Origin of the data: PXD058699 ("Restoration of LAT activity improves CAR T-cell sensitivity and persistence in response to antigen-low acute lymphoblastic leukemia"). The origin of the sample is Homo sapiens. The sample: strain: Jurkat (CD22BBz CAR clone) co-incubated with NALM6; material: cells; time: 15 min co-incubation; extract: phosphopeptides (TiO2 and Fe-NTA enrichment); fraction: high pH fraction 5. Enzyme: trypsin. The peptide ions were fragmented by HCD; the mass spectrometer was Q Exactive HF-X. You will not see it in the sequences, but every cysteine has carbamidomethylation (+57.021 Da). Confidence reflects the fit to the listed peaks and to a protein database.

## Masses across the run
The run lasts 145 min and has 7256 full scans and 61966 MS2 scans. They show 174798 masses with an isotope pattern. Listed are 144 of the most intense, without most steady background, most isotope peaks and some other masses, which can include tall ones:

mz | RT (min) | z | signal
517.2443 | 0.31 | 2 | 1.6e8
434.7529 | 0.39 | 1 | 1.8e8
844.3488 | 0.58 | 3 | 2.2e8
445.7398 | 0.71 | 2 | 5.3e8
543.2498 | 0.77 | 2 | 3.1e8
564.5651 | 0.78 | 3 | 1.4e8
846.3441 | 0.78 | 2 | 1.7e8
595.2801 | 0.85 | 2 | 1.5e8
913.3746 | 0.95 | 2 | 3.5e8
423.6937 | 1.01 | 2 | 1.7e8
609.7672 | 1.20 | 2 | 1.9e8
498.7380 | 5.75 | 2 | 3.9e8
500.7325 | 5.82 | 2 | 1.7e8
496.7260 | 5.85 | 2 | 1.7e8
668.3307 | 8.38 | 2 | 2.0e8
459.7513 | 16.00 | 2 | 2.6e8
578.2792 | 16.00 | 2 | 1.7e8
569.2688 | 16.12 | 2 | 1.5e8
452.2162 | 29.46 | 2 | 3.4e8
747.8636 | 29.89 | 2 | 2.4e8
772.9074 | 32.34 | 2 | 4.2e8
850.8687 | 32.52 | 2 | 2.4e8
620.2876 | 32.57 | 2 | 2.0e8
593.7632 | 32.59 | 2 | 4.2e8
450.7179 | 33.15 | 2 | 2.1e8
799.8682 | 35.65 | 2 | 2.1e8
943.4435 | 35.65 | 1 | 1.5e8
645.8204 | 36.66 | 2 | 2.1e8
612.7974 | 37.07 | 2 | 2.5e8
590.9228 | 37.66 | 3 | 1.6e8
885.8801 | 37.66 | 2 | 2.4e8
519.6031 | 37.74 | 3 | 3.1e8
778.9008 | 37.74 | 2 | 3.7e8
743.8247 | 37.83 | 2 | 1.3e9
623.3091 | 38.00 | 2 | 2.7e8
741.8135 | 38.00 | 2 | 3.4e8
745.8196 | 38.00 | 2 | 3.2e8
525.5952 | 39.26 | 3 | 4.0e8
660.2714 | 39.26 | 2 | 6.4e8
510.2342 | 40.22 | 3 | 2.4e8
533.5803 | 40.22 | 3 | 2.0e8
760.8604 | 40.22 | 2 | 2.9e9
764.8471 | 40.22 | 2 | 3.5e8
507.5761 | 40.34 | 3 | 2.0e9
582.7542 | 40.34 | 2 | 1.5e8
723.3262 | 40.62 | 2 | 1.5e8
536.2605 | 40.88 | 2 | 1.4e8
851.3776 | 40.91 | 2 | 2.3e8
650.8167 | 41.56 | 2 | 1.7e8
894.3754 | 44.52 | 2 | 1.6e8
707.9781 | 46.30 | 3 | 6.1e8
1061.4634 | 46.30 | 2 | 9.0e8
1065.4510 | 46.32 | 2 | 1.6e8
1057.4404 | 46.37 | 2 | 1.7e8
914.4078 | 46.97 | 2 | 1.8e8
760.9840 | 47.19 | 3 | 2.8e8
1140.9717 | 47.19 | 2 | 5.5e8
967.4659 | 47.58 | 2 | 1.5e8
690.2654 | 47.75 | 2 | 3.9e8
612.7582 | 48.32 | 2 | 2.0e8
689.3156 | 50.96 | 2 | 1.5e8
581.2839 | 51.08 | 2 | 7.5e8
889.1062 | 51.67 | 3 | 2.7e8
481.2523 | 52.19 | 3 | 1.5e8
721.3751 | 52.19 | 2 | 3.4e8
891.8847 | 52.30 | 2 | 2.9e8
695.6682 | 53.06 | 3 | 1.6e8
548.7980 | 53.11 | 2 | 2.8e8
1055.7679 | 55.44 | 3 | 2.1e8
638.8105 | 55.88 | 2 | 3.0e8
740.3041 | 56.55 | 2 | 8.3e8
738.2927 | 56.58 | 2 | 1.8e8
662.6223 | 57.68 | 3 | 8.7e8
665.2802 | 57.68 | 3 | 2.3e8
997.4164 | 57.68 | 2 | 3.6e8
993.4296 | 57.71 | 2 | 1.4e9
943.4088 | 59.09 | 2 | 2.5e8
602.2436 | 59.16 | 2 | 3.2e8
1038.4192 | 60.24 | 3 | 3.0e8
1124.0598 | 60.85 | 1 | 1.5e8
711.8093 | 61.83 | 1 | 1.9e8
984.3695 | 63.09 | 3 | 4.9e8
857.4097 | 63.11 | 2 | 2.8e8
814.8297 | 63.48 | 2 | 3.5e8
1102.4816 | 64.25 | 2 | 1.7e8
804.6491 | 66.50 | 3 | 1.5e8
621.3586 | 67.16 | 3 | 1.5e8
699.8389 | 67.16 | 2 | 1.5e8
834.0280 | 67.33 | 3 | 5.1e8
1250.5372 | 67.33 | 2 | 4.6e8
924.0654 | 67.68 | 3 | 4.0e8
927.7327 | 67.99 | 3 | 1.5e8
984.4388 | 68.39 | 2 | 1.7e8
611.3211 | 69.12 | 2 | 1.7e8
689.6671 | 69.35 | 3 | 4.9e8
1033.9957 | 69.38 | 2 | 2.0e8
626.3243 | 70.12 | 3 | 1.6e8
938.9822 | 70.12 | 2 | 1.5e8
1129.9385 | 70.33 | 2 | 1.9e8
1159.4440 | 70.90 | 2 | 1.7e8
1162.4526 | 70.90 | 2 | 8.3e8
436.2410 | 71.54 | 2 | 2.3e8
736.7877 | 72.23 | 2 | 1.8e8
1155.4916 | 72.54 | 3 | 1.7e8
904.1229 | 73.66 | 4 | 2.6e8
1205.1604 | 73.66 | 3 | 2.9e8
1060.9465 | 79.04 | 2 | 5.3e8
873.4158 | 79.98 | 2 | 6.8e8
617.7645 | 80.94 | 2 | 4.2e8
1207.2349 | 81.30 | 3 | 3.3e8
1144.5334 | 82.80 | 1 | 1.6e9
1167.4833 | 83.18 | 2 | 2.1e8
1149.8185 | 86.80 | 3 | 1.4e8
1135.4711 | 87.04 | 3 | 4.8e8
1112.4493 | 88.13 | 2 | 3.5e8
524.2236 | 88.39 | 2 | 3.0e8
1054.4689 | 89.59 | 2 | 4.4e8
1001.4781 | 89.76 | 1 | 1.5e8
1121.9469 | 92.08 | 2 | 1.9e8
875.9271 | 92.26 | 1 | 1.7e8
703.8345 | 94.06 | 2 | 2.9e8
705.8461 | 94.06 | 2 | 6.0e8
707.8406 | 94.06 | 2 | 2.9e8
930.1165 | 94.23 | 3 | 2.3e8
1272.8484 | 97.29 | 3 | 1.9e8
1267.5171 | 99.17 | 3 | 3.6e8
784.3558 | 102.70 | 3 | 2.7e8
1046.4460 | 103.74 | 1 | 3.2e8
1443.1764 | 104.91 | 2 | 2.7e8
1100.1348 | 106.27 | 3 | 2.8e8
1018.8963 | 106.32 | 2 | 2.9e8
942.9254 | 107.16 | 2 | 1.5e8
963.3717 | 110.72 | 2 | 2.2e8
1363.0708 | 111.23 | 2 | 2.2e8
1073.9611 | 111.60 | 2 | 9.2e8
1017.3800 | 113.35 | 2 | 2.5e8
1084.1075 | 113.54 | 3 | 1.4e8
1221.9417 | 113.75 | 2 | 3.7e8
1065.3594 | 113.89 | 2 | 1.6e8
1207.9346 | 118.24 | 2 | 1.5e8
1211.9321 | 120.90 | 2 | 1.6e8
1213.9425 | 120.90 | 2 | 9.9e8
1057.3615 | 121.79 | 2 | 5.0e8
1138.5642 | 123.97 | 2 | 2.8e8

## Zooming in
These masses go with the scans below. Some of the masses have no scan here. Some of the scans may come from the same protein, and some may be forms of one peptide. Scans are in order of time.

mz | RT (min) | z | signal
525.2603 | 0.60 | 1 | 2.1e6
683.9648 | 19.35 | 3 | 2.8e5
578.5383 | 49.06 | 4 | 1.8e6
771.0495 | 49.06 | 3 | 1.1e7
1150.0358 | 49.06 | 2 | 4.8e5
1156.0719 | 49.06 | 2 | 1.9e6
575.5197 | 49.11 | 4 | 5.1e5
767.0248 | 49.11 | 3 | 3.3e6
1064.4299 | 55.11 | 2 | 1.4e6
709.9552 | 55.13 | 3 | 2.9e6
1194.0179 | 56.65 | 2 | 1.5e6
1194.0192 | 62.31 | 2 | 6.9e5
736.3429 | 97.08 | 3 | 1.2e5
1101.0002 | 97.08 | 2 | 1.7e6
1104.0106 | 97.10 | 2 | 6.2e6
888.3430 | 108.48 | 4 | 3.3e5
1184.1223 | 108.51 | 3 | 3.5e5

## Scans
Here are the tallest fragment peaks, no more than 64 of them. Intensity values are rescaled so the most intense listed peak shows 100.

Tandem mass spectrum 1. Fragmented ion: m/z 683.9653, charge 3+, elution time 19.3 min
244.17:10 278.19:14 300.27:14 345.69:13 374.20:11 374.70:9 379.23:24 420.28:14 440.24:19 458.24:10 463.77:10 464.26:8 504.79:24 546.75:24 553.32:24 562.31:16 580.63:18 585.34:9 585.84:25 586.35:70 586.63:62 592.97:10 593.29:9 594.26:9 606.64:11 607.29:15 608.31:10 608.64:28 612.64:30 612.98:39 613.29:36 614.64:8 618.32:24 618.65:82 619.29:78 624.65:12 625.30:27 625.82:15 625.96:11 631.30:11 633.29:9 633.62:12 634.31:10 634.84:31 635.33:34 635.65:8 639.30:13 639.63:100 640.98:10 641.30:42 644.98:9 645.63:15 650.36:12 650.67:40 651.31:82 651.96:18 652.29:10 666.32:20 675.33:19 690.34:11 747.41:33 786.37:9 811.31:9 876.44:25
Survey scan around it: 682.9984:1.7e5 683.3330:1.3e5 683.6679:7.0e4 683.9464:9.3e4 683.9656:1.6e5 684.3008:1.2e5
Match: S[+79.9663]SR[+6.0201]S[+79.9663]VEDDK[+4.0251]EGHLVCR[+6.0201], 30%; else S[+79.9663]S[+79.9663]R[+6.0201]SVEDDK[+4.0251]EGHLVCR[+6.0201], 25%; else SS[+79.9663]R[+6.0201]S[+79.9663]VEDDK[+4.0251]EGHLVCR[+6.0201], 25%; else another sequence or form, 20%
Too few site-determining ions to place the modification firmly.
From: Dual specificity protein kinase CLK3 (CLK3, P49761), if the peptide is right
Ion assignments for the first candidate:
244.17 10 unassigned
278.19 14 unassigned
300.27 14 unassigned
345.69 13 y5++
374.20 11 y6++
374.70 9 unassigned
379.23 24 unassigned
420.28 14 unassigned
440.24 19 y3+
458.24 10 unassigned
463.77 10 unassigned
464.26 8 unassigned
504.79 24 y8++
546.75 24 unassigned
553.32 24 y4+
562.31 16 y9++
580.63 18 unassigned
585.34 9 unassigned
585.84 25 unassigned
586.35 70 unassigned
586.63 62 unassigned
592.97 10 unassigned
593.29 9 unassigned
594.26 9 unassigned
606.64 11 unassigned
607.29 15 unassigned
608.31 10 unassigned
608.64 28 unassigned
612.64 30 unassigned
612.98 39 unassigned
613.29 36 unassigned
614.64 8 unassigned
618.32 24 unassigned
618.65 82 unassigned
619.29 78 unassigned
624.65 12 unassigned
625.30 27 unassigned
625.82 15 unassigned
625.96 11 unassigned
631.30 11 unassigned
633.29 9 unassigned
633.62 12 unassigned
634.31 10 unassigned
634.84 31 unassigned
635.33 34 unassigned
635.65 8 unassigned
639.30 13 unassigned
639.63 100 unassigned
640.98 10 unassigned
641.30 42 unassigned
644.98 9 unassigned
645.63 15 unassigned
650.36 12 unassigned
650.67 40 unassigned
651.31 82 prec-H3PO4+++
651.96 18 unassigned
652.29 10 unassigned
666.32 20 unassigned
675.33 19 y11-H2O++
690.34 11 unassigned
747.41 33 y6+
786.37 9 unassigned
811.31 9 unassigned
876.44 25 y7+

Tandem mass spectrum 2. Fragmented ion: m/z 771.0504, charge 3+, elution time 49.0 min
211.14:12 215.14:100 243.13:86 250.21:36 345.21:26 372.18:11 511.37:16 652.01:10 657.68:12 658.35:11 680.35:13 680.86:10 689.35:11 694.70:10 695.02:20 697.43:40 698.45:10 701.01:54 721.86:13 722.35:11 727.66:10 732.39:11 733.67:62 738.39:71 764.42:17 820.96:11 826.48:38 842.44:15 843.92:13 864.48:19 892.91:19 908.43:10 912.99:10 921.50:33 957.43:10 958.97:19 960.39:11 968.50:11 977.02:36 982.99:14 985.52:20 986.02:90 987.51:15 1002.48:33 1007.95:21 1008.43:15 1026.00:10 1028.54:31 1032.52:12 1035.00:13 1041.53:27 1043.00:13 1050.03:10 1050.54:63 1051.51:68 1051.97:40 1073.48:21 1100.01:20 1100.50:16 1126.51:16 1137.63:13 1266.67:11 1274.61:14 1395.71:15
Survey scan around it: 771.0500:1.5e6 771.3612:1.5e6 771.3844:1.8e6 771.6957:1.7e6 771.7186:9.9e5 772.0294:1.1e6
Match: IEENSLK[+4.0251]EEES[+79.9663]IEGEK[+4.0251]EVK[+4.0251], 99%
From: Chromodomain-helicase-DNA-binding protein 4 (CHD4, Q14839)
Ion assignments:
211.14 12 unassigned
215.14 100 a2+
243.13 86 b2+
250.21 36 y2+
345.21 26 unassigned
372.18 11 b3+
511.37 16 y4+
652.01 10 unassigned
657.68 12 unassigned
658.35 11 unassigned
680.35 13 unassigned
680.86 10 unassigned
689.35 11 unassigned
694.70 10 unassigned
695.02 20 unassigned
697.43 40 y6+
698.45 10 unassigned
701.01 54 unassigned
721.86 13 unassigned
722.35 11 unassigned
727.66 10 unassigned
732.39 11 unassigned
733.67 62 unassigned
738.39 71 prec-H3PO4+++
764.42 17 y13-H3PO4++
820.96 11 y14-H3PO4++
826.48 38 y7+
842.44 15 unassigned
843.92 13 unassigned
864.48 19 y15-H3PO4++
892.91 19 unassigned
908.43 10 unassigned
912.99 10 unassigned
921.50 33 y16-H3PO4++
957.43 10 unassigned
958.97 19 unassigned
960.39 11 unassigned
968.50 11 unassigned
977.02 36 unassigned
982.99 14 unassigned
985.52 20 unassigned
986.02 90 y17-H3PO4++
987.51 15 unassigned
1002.48 33 unassigned
1007.95 21 unassigned
1008.43 15 unassigned
1026.00 10 y17-H2O++
1028.54 31 unassigned
1032.52 12 unassigned
1035.00 13 y17++
1041.53 27 unassigned
1043.00 13 unassigned
1050.03 10 unassigned
1050.54 63 y18-H3PO4++
1051.51 68 unassigned
1051.97 40 unassigned
1073.48 21 unassigned
1100.01 20 unassigned
1100.50 16 unassigned
1126.51 16 unassigned
1137.63 13 y10-H3PO4+
1266.67 11 y11-H3PO4+
1274.61 14 b11-H3PO4+
1395.71 15 y12-H3PO4+

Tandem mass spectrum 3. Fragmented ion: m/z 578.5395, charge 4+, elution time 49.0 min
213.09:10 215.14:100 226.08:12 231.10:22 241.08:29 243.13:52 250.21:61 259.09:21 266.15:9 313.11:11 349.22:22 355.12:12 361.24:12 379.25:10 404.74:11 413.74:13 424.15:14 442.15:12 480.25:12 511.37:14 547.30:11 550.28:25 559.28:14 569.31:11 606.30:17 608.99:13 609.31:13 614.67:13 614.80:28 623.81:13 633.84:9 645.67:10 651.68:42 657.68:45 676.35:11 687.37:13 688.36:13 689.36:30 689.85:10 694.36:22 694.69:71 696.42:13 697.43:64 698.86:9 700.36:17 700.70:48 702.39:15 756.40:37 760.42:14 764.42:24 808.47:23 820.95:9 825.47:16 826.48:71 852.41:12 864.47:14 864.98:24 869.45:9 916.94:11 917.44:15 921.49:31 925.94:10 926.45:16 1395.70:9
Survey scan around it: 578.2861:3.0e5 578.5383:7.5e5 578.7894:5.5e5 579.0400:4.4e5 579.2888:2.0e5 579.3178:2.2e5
Same neutral mass as scan 2, in a different charge state and at about the same time. Shared peaks include that scan's b2+, y2+, y4+, y6+ and y7+.
Match: IEENSLK[+4.0251]EEES[+79.9663]IEGEK[+4.0251]EVK[+4.0251], 98%
From: Chromodomain-helicase-DNA-binding protein 4 (CHD4, Q14839)
Ion assignments:
213.09 10 unassigned
215.14 100 a2+
226.08 12 unassigned
231.10 22 int EE-CO
241.08 29 int EE-H2O
243.13 52 b2+
250.21 61 y2+
259.09 21 int EE
266.15 9 unassigned
313.11 11 unassigned
349.22 22 y6++
355.12 12 unassigned
361.24 12 y3-H2O+
379.25 10 y3+
404.74 11 y7-H2O++
413.74 13 y7++
424.15 14 unassigned
442.15 12 unassigned
480.25 12 unassigned
511.37 14 y4+
547.30 11 unassigned
550.28 25 unassigned
559.28 14 unassigned
569.31 11 y10-H3PO4++
606.30 17 unassigned
608.99 13 unassigned
609.31 13 y15+++
614.67 13 unassigned
614.80 28 unassigned
623.81 13 unassigned
633.84 9 y11-H3PO4++
645.67 10 unassigned
651.68 42 unassigned
657.68 45 unassigned
676.35 11 unassigned
687.37 13 unassigned
688.36 13 unassigned
689.36 30 unassigned
689.85 10 unassigned
694.36 22 unassigned
694.69 71 unassigned
696.42 13 unassigned
697.43 64 y6+
698.86 9 unassigned
700.36 17 unassigned
700.70 48 unassigned
702.39 15 unassigned
756.40 37 unassigned
760.42 14 unassigned
764.42 24 y13-H3PO4++
808.47 23 y7-H2O+
820.95 9 y14-H3PO4++
825.47 16 unassigned
826.48 71 y7+
852.41 12 unassigned
864.47 14 y15-H3PO4++
864.98 24 y15-H3PO4++ 13C
869.45 9 unassigned
916.94 11 unassigned
917.44 15 unassigned
921.49 31 unassigned
925.94 10 unassigned
926.45 16 unassigned
1395.70 9 y12-H3PO4+

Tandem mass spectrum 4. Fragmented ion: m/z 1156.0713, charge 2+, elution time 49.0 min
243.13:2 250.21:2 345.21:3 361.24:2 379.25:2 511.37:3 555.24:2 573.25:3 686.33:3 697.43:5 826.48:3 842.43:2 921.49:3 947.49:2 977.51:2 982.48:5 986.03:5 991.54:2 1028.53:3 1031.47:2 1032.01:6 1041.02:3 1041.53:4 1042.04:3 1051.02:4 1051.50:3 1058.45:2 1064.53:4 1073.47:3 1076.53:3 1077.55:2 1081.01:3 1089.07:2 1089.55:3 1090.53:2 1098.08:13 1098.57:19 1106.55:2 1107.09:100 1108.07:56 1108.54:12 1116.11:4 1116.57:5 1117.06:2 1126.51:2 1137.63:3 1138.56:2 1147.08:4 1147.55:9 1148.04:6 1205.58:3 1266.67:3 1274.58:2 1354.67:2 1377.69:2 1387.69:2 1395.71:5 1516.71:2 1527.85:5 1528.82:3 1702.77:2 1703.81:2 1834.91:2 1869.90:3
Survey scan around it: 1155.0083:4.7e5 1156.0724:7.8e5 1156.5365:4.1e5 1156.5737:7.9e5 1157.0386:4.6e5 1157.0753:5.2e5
Same neutral mass as scan 3, in a different charge state and at about the same time. Shared peaks include scan 3's b2+, y2+, y3+, y4+, y6+ and y7+.
Match: IEENSLK[+4.0251]EEES[+79.9663]IEGEK[+4.0251]EVK[+4.0251], 99%
From: Chromodomain-helicase-DNA-binding protein 4 (CHD4, Q14839)
Ion assignments:
243.13 2 b2+
250.21 2 y2+
345.21 3 unassigned
361.24 2 y3-H2O+
379.25 2 y3+
511.37 3 y4+
555.24 2 b5-H2O+
573.25 3 b5+
686.33 3 b6+
697.43 5 y6+
826.48 3 y7+
842.43 2 unassigned
921.49 3 y16-H3PO4++
947.49 2 b8+
977.51 2 unassigned
982.48 5 b17-H3PO4++
986.03 5 y17-H3PO4++
991.54 2 unassigned
1028.53 3 unassigned
1031.47 2 b17++
1032.01 6 b18-H3PO4++
1041.02 3 unassigned
1041.53 4 unassigned
1042.04 3 unassigned
1051.02 4 unassigned
1051.50 3 unassigned
1058.45 2 unassigned
1064.53 4 unassigned
1073.47 3 unassigned
1076.53 3 b9+
1077.55 2 unassigned
1081.01 3 b18++
1089.07 2 unassigned
1089.55 3 y9-NH3+
1090.53 2 y18-H2O++
1098.08 13 unassigned
1098.57 19 unassigned
1106.55 2 y9+
1107.09 100 prec-H3PO4++
1108.07 56 unassigned
1108.54 12 unassigned
1116.11 4 unassigned
1116.57 5 unassigned
1117.06 2 unassigned
1126.51 2 unassigned
1137.63 3 y10-H3PO4+
1138.56 2 unassigned
1147.08 4 prec-H2O++
1147.55 9 prec-NH3++
1148.04 6 unassigned
1205.58 3 b10+
1266.67 3 y11-H3PO4+
1274.58 2 b11-H3PO4+
1354.67 2 unassigned
1377.69 2 unassigned
1387.69 2 b12-H3PO4+
1395.71 5 y12-H3PO4+
1516.71 2 b13-H3PO4+
1527.85 5 y13-H3PO4+
1528.82 3 unassigned
1702.77 2 b15-H3PO4+
1703.81 2 unassigned
1834.91 2 b16-H3PO4+
1869.90 3 unassigned

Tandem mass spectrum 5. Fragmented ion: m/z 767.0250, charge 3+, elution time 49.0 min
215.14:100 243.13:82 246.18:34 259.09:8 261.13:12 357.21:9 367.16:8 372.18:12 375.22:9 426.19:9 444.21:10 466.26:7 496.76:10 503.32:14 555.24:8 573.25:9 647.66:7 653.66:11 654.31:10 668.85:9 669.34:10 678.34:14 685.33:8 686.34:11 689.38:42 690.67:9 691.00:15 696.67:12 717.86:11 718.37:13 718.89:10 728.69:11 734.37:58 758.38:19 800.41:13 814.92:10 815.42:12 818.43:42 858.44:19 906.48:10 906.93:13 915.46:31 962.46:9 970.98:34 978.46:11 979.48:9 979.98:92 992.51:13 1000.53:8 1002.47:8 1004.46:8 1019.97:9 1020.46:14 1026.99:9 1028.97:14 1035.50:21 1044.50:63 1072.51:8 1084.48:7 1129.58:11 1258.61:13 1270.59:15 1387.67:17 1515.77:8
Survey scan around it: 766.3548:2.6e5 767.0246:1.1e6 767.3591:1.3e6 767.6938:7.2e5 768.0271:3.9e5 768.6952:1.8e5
Compared with scan 4, this peptide measures about 12.07 Da lighter. Shared peaks include that scan's b2+, b5+ and b6+.
Match: IEENSLKEEES[+79.9663]IEGEKEVK, 99%
From: Chromodomain-helicase-DNA-binding protein 4 (CHD4, Q14839)
Ion assignments:
215.14 100 a2+
243.13 82 b2+
246.18 34 y2+
259.09 8 int EE
261.13 12 unassigned
357.21 9 y3-H2O+
367.16 8 unassigned
372.18 12 b3+
375.22 9 y3+
426.19 9 unassigned
444.21 10 int ENSL
466.26 7 y8++
496.76 10 unassigned
503.32 14 y4+
555.24 8 b5-H2O+
573.25 9 b5+
647.66 7 unassigned
653.66 11 unassigned
654.31 10 unassigned
668.85 9 unassigned
669.34 10 unassigned
678.34 14 unassigned
685.33 8 unassigned
686.34 11 b6+
689.38 42 y6+
690.67 9 unassigned
691.00 15 unassigned
696.67 12 unassigned
717.86 11 unassigned
718.37 13 unassigned
718.89 10 unassigned
728.69 11 unassigned
734.37 58 prec-H3PO4+++
758.38 19 y13-H3PO4++
800.41 13 y7-H2O+
814.92 10 y14-H3PO4++
815.42 12 y14-H3PO4++ 13C
818.43 42 y7+
858.44 19 y15-H3PO4++
906.48 10 unassigned
906.93 13 unassigned
915.46 31 y16-H3PO4++
962.46 9 unassigned
970.98 34 unassigned
978.46 11 b17-H3PO4++
979.48 9 unassigned
979.98 92 y17-H3PO4++
992.51 13 unassigned
1000.53 8 y9-H3PO4+
1002.47 8 unassigned
1004.46 8 unassigned
1019.97 9 y17-H2O++
1020.46 14 y17-NH3++
1026.99 9 unassigned
1028.97 14 y17++
1035.50 21 unassigned
1044.50 63 y18-H3PO4++
1072.51 8 b9+
1084.48 7 y18-H2O++
1129.58 11 y10-H3PO4+
1258.61 13 y11-H3PO4+
1270.59 15 b11-H3PO4+
1387.67 17 y12-H3PO4+
1515.77 8 y13-H3PO4+

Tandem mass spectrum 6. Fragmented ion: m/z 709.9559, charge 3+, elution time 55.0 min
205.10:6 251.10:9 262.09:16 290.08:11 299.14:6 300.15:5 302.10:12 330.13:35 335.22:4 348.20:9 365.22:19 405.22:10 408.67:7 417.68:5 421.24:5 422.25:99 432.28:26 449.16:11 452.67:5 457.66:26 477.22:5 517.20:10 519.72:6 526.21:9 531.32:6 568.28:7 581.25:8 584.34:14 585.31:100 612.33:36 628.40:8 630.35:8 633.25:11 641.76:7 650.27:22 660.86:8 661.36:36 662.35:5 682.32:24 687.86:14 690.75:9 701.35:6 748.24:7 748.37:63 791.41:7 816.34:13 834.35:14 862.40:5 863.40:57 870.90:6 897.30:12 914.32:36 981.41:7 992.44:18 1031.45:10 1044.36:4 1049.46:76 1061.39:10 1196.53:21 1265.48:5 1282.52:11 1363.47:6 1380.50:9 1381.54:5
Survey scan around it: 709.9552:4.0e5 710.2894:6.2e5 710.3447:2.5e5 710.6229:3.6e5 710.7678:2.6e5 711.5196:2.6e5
Match: CEER[+6.0201]S[+79.9663]PSFGEDYYGPSR[+6.0201], 99%
From: Dual specificity protein kinase CLK3 (CLK3, P49761)
Ion assignments:
205.10 6 int FG
251.10 9 unassigned
262.09 16 a2+
290.08 11 b2+
299.14 6 unassigned
300.15 5 unassigned
302.10 12 int GED
330.13 35 int R[+6.0201]S[+79.9663]
335.22 4 unassigned
348.20 9 y3-NH3+
365.22 19 y3+
405.22 10 y4-NH3+
408.67 7 unassigned
417.68 5 b7-H3PO4++
421.24 5 unassigned
422.25 99 y4+
432.28 26 unassigned
449.16 11 unassigned
452.67 5 unassigned
457.66 26 b7-H2O++
477.22 5 unassigned
517.20 10 unassigned
519.72 6 b9-H3PO4++
526.21 9 unassigned
531.32 6 unassigned
568.28 7 y5-NH3+
581.25 8 b4+
584.34 14 unassigned
585.31 100 y5+
612.33 36 unassigned
628.40 8 unassigned
630.35 8 unassigned
633.25 11 unassigned
641.76 7 b11-H3PO4++
650.27 22 b5-H3PO4+
660.86 8 unassigned
661.36 36 unassigned
662.35 5 unassigned
682.32 24 unassigned
687.86 14 unassigned
690.75 9 b11++
701.35 6 unassigned
748.24 7 b5+
748.37 63 y6+
791.41 7 unassigned
816.34 13 unassigned
834.35 14 b7-H3PO4+
862.40 5 unassigned
863.40 57 y7+
870.90 6 y15-H3PO4++
897.30 12 unassigned
914.32 36 b7-H2O+
981.41 7 b8-H3PO4+
992.44 18 y8+
1031.45 10 y9-H2O+
1044.36 4 unassigned
1049.46 76 y9+
1061.39 10 b8-H2O+
1196.53 21 y10+
1265.48 5 unassigned
1282.52 11 b11-H3PO4+
1363.47 6 b11-NH3+
1380.50 9 b11+
1381.54 5 unassigned

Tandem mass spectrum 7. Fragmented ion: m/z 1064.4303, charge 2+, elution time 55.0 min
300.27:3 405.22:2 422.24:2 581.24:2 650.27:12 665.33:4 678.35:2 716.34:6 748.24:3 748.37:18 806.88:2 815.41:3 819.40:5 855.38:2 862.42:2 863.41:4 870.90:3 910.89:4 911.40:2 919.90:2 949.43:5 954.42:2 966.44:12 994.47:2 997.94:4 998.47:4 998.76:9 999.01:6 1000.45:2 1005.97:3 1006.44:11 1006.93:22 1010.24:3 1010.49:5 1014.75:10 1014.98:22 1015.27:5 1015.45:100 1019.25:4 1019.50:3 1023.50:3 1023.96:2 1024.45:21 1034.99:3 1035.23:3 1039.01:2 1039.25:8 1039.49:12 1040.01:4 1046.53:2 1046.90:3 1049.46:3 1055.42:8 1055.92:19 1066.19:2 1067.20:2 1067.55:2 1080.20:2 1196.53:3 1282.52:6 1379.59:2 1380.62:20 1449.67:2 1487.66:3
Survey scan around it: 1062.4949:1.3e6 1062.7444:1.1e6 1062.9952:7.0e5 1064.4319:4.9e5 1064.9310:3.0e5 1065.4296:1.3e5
The same neutral mass as scan 6, at another charge and at about the same time. Recurring here: that scan's b4+, b5+, y4+, y6+, y7+, y9+ and y10+.
Match: CEER[+6.0201]S[+79.9663]PSFGEDYYGPSR[+6.0201], 99%
From: Dual specificity protein kinase CLK3 (CLK3, P49761)
Ion assignments:
300.27 3 unassigned
405.22 2 y4-NH3+
422.24 2 y4+
581.24 2 b4+
650.27 12 b5-H3PO4+
665.33 4 unassigned
678.35 2 unassigned
716.34 6 unassigned
748.24 3 b5+
748.37 18 y6+
806.88 2 unassigned
815.41 3 unassigned
819.40 5 unassigned
855.38 2 y14++
862.42 2 unassigned
863.41 4 y7+
870.90 3 y15-H3PO4++
910.89 4 y15-H2O++
911.40 2 unassigned
919.90 2 y15++
949.43 5 unassigned
954.42 2 unassigned
966.44 12 unassigned
994.47 2 unassigned
997.94 4 unassigned
998.47 4 unassigned
998.76 9 unassigned
999.01 6 unassigned
1000.45 2 unassigned
1005.97 3 unassigned
1006.44 11 unassigned
1006.93 22 unassigned
1010.24 3 unassigned
1010.49 5 unassigned
1014.75 10 unassigned
1014.98 22 unassigned
1015.27 5 unassigned
1015.45 100 prec-H3PO4++
1019.25 4 unassigned
1019.50 3 unassigned
1023.50 3 unassigned
1023.96 2 unassigned
1024.45 21 unassigned
1034.99 3 unassigned
1035.23 3 unassigned
1039.01 2 unassigned
1039.25 8 unassigned
1039.49 12 unassigned
1040.01 4 unassigned
1046.53 2 unassigned
1046.90 3 unassigned
1049.46 3 y9+
1055.42 8 prec-H2O++
1055.92 19 prec-NH3++
1066.19 2 unassigned
1067.20 2 unassigned
1067.55 2 unassigned
1080.20 2 unassigned
1196.53 3 y10+
1282.52 6 b11-H3PO4+
1379.59 2 unassigned
1380.62 20 y12+
1449.67 2 unassigned
1487.66 3 unassigned

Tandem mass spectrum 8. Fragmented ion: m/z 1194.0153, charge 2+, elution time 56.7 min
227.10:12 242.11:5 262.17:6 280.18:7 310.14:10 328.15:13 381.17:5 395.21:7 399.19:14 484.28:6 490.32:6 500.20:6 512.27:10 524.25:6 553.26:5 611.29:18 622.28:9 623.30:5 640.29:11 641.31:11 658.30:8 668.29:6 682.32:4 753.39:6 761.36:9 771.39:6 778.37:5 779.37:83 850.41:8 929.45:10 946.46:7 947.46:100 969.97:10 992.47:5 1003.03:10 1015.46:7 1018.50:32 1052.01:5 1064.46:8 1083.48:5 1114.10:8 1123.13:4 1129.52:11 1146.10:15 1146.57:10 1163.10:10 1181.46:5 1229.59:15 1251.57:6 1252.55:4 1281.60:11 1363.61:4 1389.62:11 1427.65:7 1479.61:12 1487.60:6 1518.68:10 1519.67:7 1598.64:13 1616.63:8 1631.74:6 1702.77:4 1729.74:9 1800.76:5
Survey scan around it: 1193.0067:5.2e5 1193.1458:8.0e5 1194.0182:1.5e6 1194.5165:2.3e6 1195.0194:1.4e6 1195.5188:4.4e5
Match: STAPETAIECT[+79.9663]QAPAPASEDEK[+4.0251], 99%
From: Chromodomain-helicase-DNA-binding protein 4 (CHD4, Q14839)
Ion assignments:
227.10 12 int PE
242.11 5 b3-H2O+
262.17 6 y2-H2O+
280.18 7 y2+
310.14 10 int PET-H2O
328.15 13 int PET
381.17 5 unassigned
395.21 7 y3+
399.19 14 int TAPE
484.28 6 unassigned
490.32 6 unassigned
500.20 6 int PASED
512.27 10 int PETAI
524.25 6 y4+
553.26 5 int PAPASE
611.29 18 y5+
622.28 9 unassigned
623.30 5 unassigned
640.29 11 b7-H2O+
641.31 11 int PETAIE
658.30 8 b7+
668.29 6 unassigned
682.32 4 y6+
753.39 6 b8-H2O+
761.36 9 y7-H2O+
771.39 6 b8+
778.37 5 unassigned
779.37 83 y7+
850.41 8 y8+
929.45 10 y9-H2O+
946.46 7 unassigned
947.46 100 y9+
969.97 10 unassigned
992.47 5 unassigned
1003.03 10 unassigned
1015.46 7 y19-H3PO4++
1018.50 32 y10+
1052.01 5 unassigned
1064.46 8 y19++
1083.48 5 unassigned
1114.10 8 unassigned
1123.13 4 unassigned
1129.52 11 y11-NH3+
1146.10 15 unassigned
1146.57 10 y11+
1163.10 10 unassigned
1181.46 5 unassigned
1229.59 15 y12-H3PO4+
1251.57 6 unassigned
1252.55 4 unassigned
1281.60 11 unassigned
1363.61 4 unassigned
1389.62 11 y13-H3PO4+
1427.65 7 unassigned
1479.61 12 unassigned
1487.60 6 y13+
1518.68 10 y14-H3PO4+
1519.67 7 unassigned
1598.64 13 y14-H2O+
1616.63 8 y14+
1631.74 6 y15-H3PO4+
1702.77 4 y16-H3PO4+
1729.74 9 y15+
1800.76 5 y16+

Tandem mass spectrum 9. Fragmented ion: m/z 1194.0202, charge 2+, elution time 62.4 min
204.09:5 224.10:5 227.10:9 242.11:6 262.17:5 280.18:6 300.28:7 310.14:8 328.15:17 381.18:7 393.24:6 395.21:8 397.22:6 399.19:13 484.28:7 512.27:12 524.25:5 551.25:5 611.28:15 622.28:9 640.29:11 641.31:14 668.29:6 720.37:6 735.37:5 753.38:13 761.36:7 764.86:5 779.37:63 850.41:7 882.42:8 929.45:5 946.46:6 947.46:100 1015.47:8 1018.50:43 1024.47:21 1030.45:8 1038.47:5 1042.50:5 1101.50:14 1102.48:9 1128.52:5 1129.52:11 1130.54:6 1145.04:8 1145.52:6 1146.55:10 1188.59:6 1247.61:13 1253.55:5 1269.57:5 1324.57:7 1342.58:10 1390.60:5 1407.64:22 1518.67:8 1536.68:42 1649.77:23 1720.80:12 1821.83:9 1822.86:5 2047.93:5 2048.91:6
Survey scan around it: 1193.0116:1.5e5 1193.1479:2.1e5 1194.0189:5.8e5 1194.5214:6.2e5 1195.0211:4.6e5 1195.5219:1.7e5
The same precursor as scan 8, but 6 min later. A modification may sit on another residue here, which would move the fragments between the two sites. Shared peaks include scan 8's y3+, y4+, y5+, y7+, y8+, y9+, y10+ and y11+.
Match: S[+79.9663]TAPETAIECTQAPAPASEDEK[+4.0251], 60%; else ST[+79.9663]APETAIECTQAPAPASEDEK[+4.0251], 40%
Too few site-determining ions to place the modification firmly.
From: Chromodomain-helicase-DNA-binding protein 4 (CHD4, Q14839)
Ion assignments for the first candidate:
204.09 5 unassigned
224.10 5 unassigned
227.10 9 int PE
242.11 6 b3-H3PO4+
262.17 5 y2-H2O+
280.18 6 y2+
300.28 7 unassigned
310.14 8 int PET-H2O
328.15 17 int PET
381.18 7 unassigned
393.24 6 unassigned
395.21 8 y3+
397.22 6 unassigned
399.19 13 int TAPE
484.28 7 unassigned
512.27 12 int PETAI
524.25 5 y4+
551.25 5 unassigned
611.28 15 y5+
622.28 9 unassigned
640.29 11 b7-H3PO4+
641.31 14 unassigned
668.29 6 unassigned
720.37 6 unassigned
735.37 5 unassigned
753.38 13 b8-H3PO4+
761.36 7 y7-H2O+
764.86 5 unassigned
779.37 63 y7+
850.41 7 y8+
882.42 8 b9-H3PO4+
929.45 5 y9-H2O+
946.46 6 unassigned
947.46 100 y9+
1015.47 8 y19-H2O++
1018.50 43 y10+
1024.47 21 y19++
1030.45 8 unassigned
1038.47 5 unassigned
1042.50 5 unassigned
1101.50 14 y21-H2O++
1102.48 9 unassigned
1128.52 5 unassigned
1129.52 11 y11-NH3+
1130.54 6 unassigned
1145.04 8 prec-H3PO4++
1145.52 6 unassigned
1146.55 10 y11+
1188.59 6 unassigned
1247.61 13 y12+
1253.55 5 unassigned
1269.57 5 unassigned
1324.57 7 unassigned
1342.58 10 b13-H3PO4+
1390.60 5 y13-NH3+
1407.64 22 y13+
1518.67 8 y14-H2O+
1536.68 42 y14+
1649.77 23 y15+
1720.80 12 y16+
1821.83 9 y17+
1822.86 5 unassigned
2047.93 5 y19+
2048.91 6 unassigned

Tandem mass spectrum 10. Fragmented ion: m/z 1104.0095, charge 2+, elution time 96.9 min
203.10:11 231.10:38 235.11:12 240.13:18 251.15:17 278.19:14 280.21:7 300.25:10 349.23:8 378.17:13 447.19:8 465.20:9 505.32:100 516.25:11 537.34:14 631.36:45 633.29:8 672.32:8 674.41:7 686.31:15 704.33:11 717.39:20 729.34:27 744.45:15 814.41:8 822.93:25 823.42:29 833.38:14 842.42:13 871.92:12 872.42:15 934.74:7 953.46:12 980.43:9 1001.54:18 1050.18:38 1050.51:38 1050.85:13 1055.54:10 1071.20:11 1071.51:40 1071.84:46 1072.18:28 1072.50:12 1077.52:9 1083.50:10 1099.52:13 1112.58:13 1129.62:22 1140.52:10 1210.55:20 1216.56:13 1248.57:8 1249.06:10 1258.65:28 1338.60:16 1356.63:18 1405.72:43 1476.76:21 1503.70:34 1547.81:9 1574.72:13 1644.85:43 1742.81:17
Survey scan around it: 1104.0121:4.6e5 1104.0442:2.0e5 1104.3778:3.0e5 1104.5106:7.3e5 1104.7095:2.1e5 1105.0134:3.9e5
Match: TEFSPAAFEQEQLGS[+79.9663]PQVR[+6.0201], 99%
From: Mastermind-like protein 1 (MAML1, Q92585)
Ion assignments:
203.10 11 a2+
231.10 38 b2+
235.11 12 int FS
240.13 18 int PAA
251.15 17 unassigned
278.19 14 unassigned
280.21 7 y2+
300.25 10 unassigned
349.23 8 unassigned
378.17 13 b3+
447.19 8 b4-H2O+
465.20 9 b4+
505.32 100 y4+
516.25 11 int PAAFE
537.34 14 unassigned
631.36 45 y6-H3PO4+
633.29 8 b6+
672.32 8 y5+
674.41 7 unassigned
686.31 15 b7-H2O+
704.33 11 b7+
717.39 20 unassigned
729.34 27 y6+
744.45 15 y7-H3PO4+
814.41 8 unassigned
822.93 25 y15-H3PO4++
823.42 29 y15-H3PO4++ 13C
833.38 14 b8-H2O+
842.42 13 y7+
871.92 12 y15++
872.42 15 y15++ 13C
934.74 7 unassigned
953.46 12 y8-NH3+
980.43 9 b9+
1001.54 18 y9-H3PO4+
1050.18 38 unassigned
1050.51 38 unassigned
1050.85 13 unassigned
1055.54 10 unassigned
1071.20 11 unassigned
1071.51 40 unassigned
1071.84 46 unassigned
1072.18 28 unassigned
1072.50 12 unassigned
1077.52 9 unassigned
1083.50 10 unassigned
1099.52 13 y9+
1112.58 13 unassigned
1129.62 22 y10-H3PO4+
1140.52 10 unassigned
1210.55 20 y10-NH3+
1216.56 13 unassigned
1248.57 8 unassigned
1249.06 10 unassigned
1258.65 28 y11-H3PO4+
1338.60 16 y11-H2O+
1356.63 18 y11+
1405.72 43 y12-H3PO4+
1476.76 21 y13-H3PO4+
1503.70 34 y12+
1547.81 9 y14-H3PO4+
1574.72 13 y13+
1644.85 43 y15-H3PO4+
1742.81 17 y15+

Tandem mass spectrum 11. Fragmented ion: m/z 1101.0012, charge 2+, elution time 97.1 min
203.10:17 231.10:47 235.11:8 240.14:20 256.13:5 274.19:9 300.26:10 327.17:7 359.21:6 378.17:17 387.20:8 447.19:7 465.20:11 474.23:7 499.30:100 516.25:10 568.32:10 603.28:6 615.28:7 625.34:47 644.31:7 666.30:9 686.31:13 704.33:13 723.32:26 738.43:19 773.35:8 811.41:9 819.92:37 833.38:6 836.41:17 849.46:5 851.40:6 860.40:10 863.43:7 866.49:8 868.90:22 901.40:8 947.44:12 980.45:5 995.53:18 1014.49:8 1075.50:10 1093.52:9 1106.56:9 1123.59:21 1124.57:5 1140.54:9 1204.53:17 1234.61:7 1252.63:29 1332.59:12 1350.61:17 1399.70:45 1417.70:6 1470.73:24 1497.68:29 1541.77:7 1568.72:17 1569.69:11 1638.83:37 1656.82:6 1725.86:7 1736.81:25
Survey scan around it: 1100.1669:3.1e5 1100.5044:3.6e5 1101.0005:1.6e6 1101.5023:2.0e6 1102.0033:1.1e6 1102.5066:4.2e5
Against scan 10, this peptide measures about 6.02 Da lighter. The peaks in common include that scan's b2+, b3+, b4+, b7+ and b9+. Moved by the same mass: that scan's y2+ to 274.19, y4+ to 499.30, y5+ to 666.30, y6+ to 723.32, y7+ to 836.41.
Match: TEFSPAAFEQEQLGS[+79.9663]PQVR, 99%
From: Mastermind-like protein 1 (MAML1, Q92585)
Ion assignments:
203.10 17 a2+
231.10 47 b2+
235.11 8 int FS
240.14 20 int PAA
256.13 5 int SPA
274.19 9 y2+
300.26 10 unassigned
327.17 7 int SPAA
359.21 6 unassigned
378.17 17 b3+
387.20 8 int PAAF
447.19 7 b4-H2O+
465.20 11 b4+
474.23 7 unassigned
499.30 100 y4+
516.25 10 int PAAFE
568.32 10 y5-H3PO4+
603.28 6 unassigned
615.28 7 b6-H2O+
625.34 47 y6-H3PO4+
644.31 7 int PAAFEQ
666.30 9 y5+
686.31 13 b7-H2O+
704.33 13 b7+
723.32 26 y6+
738.43 19 y7-H3PO4+
773.35 8 unassigned
811.41 9 unassigned
819.92 37 y15-H3PO4++
833.38 6 b8-H2O+
836.41 17 y7+
849.46 5 unassigned
851.40 6 b8+
860.40 10 y15-NH3++
863.43 7 y16-H3PO4++
866.49 8 y8-H3PO4+
868.90 22 y15++
901.40 8 unassigned
947.44 12 y8-NH3+
980.45 5 b9+
995.53 18 y9-H3PO4+
1014.49 8 unassigned
1075.50 10 y9-H2O+
1093.52 9 y9+
1106.56 9 unassigned
1123.59 21 y10-H3PO4+
1124.57 5 unassigned
1140.54 9 unassigned
1204.53 17 y10-NH3+
1234.61 7 unassigned
1252.63 29 y11-H3PO4+
1332.59 12 y11-H2O+
1350.61 17 y11+
1399.70 45 y12-H3PO4+
1417.70 6 unassigned
1470.73 24 y13-H3PO4+
1497.68 29 y12+
1541.77 7 y14-H3PO4+
1568.72 17 y13+
1569.69 11 unassigned
1638.83 37 y15-H3PO4+
1656.82 6 unassigned
1725.86 7 y16-H3PO4+
1736.81 25 y15+

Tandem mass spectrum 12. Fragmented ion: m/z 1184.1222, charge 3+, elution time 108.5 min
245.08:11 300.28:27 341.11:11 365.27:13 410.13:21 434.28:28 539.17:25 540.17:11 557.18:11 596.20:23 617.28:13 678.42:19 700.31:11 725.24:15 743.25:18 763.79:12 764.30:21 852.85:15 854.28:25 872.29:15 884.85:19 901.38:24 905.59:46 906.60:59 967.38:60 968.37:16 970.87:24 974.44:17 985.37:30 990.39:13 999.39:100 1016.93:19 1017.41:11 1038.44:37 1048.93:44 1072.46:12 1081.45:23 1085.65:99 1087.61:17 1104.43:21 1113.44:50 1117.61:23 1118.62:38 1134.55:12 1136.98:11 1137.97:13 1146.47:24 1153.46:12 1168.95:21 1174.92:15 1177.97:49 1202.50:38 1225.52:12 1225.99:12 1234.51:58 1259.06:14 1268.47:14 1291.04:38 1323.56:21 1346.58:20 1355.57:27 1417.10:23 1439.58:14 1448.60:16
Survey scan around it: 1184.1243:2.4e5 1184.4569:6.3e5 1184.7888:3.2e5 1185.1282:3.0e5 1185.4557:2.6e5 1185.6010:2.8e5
Match: EDNS[+79.9663]EGEEILEEVGGDLEEEDDHHM[+15.9949]EFCR[+6.0201], 99%
From: Chromodomain-helicase-DNA-binding protein 4 (CHD4, Q14839)
Ion assignments:
245.08 11 b2+
300.28 27 unassigned
341.11 11 b3-H2O+
365.27 13 unassigned
410.13 21 unassigned
434.28 28 unassigned
539.17 25 unassigned
540.17 11 unassigned
557.18 11 b5-H3PO4+
596.20 23 unassigned
617.28 13 y4+
678.42 19 unassigned
700.31 11 y5-CH4SO+
725.24 15 unassigned
743.25 18 b7-H3PO4+
763.79 12 y11++
764.30 21 y5+
852.85 15 unassigned
854.28 25 unassigned
872.29 15 b8-H3PO4+
884.85 19 y13++
901.38 24 y6+
905.59 46 unassigned
906.60 59 unassigned
967.38 60 y16-CH4SO++
968.37 16 unassigned
970.87 24 y15++
974.44 17 y7-CH4SO+
985.37 30 b9-H3PO4+
990.39 13 y16-H2O++
999.39 100 y16++
1016.93 19 y17-CH4SO++
1017.41 11 unassigned
1038.44 37 y7+
1048.93 44 y17++
1072.46 12 unassigned
1081.45 23 y18-CH4SO++
1085.65 99 unassigned
1087.61 17 unassigned
1104.43 21 y18-H2O++
1113.44 50 y18++
1117.61 23 unassigned
1118.62 38 unassigned
1134.55 12 unassigned
1136.98 11 unassigned
1137.97 13 unassigned
1146.47 24 unassigned
1153.46 12 y8+
1168.95 21 y19-H2O++
1174.92 15 unassigned
1177.97 49 y19++
1202.50 38 y20-CH4SO++
1225.52 12 y20-H2O++
1225.99 12 y20-NH3++
1234.51 58 y20++
1259.06 14 unassigned
1268.47 14 y9+
1291.04 38 y21++
1323.56 21 y22-CH4SO++
1346.58 20 y22-H2O++
1355.57 27 y22++
1417.10 23 unassigned
1439.58 14 y24-H2O++
1448.60 16 y24++

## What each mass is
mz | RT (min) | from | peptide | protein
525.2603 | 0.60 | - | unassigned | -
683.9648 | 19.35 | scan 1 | S[+79.9663]SR[+6.0201]S[+79.9663]VEDDK[+4.0251]EGHLVCR[+6.0201] (only a guess) | CLK3, if the peptide is right
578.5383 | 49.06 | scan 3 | IEENSLK[+4.0251]EEES[+79.9663]IEGEK[+4.0251]EVK[+4.0251] | CHD4
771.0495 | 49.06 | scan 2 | IEENSLK[+4.0251]EEES[+79.9663]IEGEK[+4.0251]EVK[+4.0251] | CHD4
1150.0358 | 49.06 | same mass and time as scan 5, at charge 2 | IEENSLKEEES[+79.9663]IEGEKEVK | CHD4
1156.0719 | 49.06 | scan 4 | IEENSLK[+4.0251]EEES[+79.9663]IEGEK[+4.0251]EVK[+4.0251] | CHD4
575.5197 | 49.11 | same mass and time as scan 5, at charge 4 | IEENSLKEEES[+79.9663]IEGEKEVK | CHD4
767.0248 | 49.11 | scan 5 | IEENSLKEEES[+79.9663]IEGEKEVK | CHD4
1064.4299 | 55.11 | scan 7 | CEER[+6.0201]S[+79.9663]PSFGEDYYGPSR[+6.0201] | CLK3
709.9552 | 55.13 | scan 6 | CEER[+6.0201]S[+79.9663]PSFGEDYYGPSR[+6.0201] | CLK3
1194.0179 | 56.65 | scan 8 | STAPETAIECT[+79.9663]QAPAPASEDEK[+4.0251] | CHD4
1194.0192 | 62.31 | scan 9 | S[+79.9663]TAPETAIECTQAPAPASEDEK[+4.0251] (site uncertain) | CHD4
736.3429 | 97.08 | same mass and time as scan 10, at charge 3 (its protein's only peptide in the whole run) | TEFSPAAFEQEQLGS[+79.9663]PQVR[+6.0201] | MAML1 (rests on one peptide)
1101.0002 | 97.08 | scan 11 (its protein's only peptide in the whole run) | TEFSPAAFEQEQLGS[+79.9663]PQVR | MAML1 (rests on one peptide)
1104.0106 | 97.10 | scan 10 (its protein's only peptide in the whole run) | TEFSPAAFEQEQLGS[+79.9663]PQVR[+6.0201] | MAML1 (rests on one peptide)
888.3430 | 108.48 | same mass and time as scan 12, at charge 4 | EDNS[+79.9663]EGEEILEEVGGDLEEEDDHHM[+15.9949]EFCR[+6.0201] | CHD4
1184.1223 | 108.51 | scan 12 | EDNS[+79.9663]EGEEILEEVGGDLEEEDDHHM[+15.9949]EFCR[+6.0201] | CHD4

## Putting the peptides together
- Scans 2, 3, 4, 5, 8, 9 and 12: 3 peptides of Chromodomain-helicase-DNA-binding protein 4 (CHD4, Q14839). These scans cover residues 425-453 and 1566-1606 of its 1912 residues.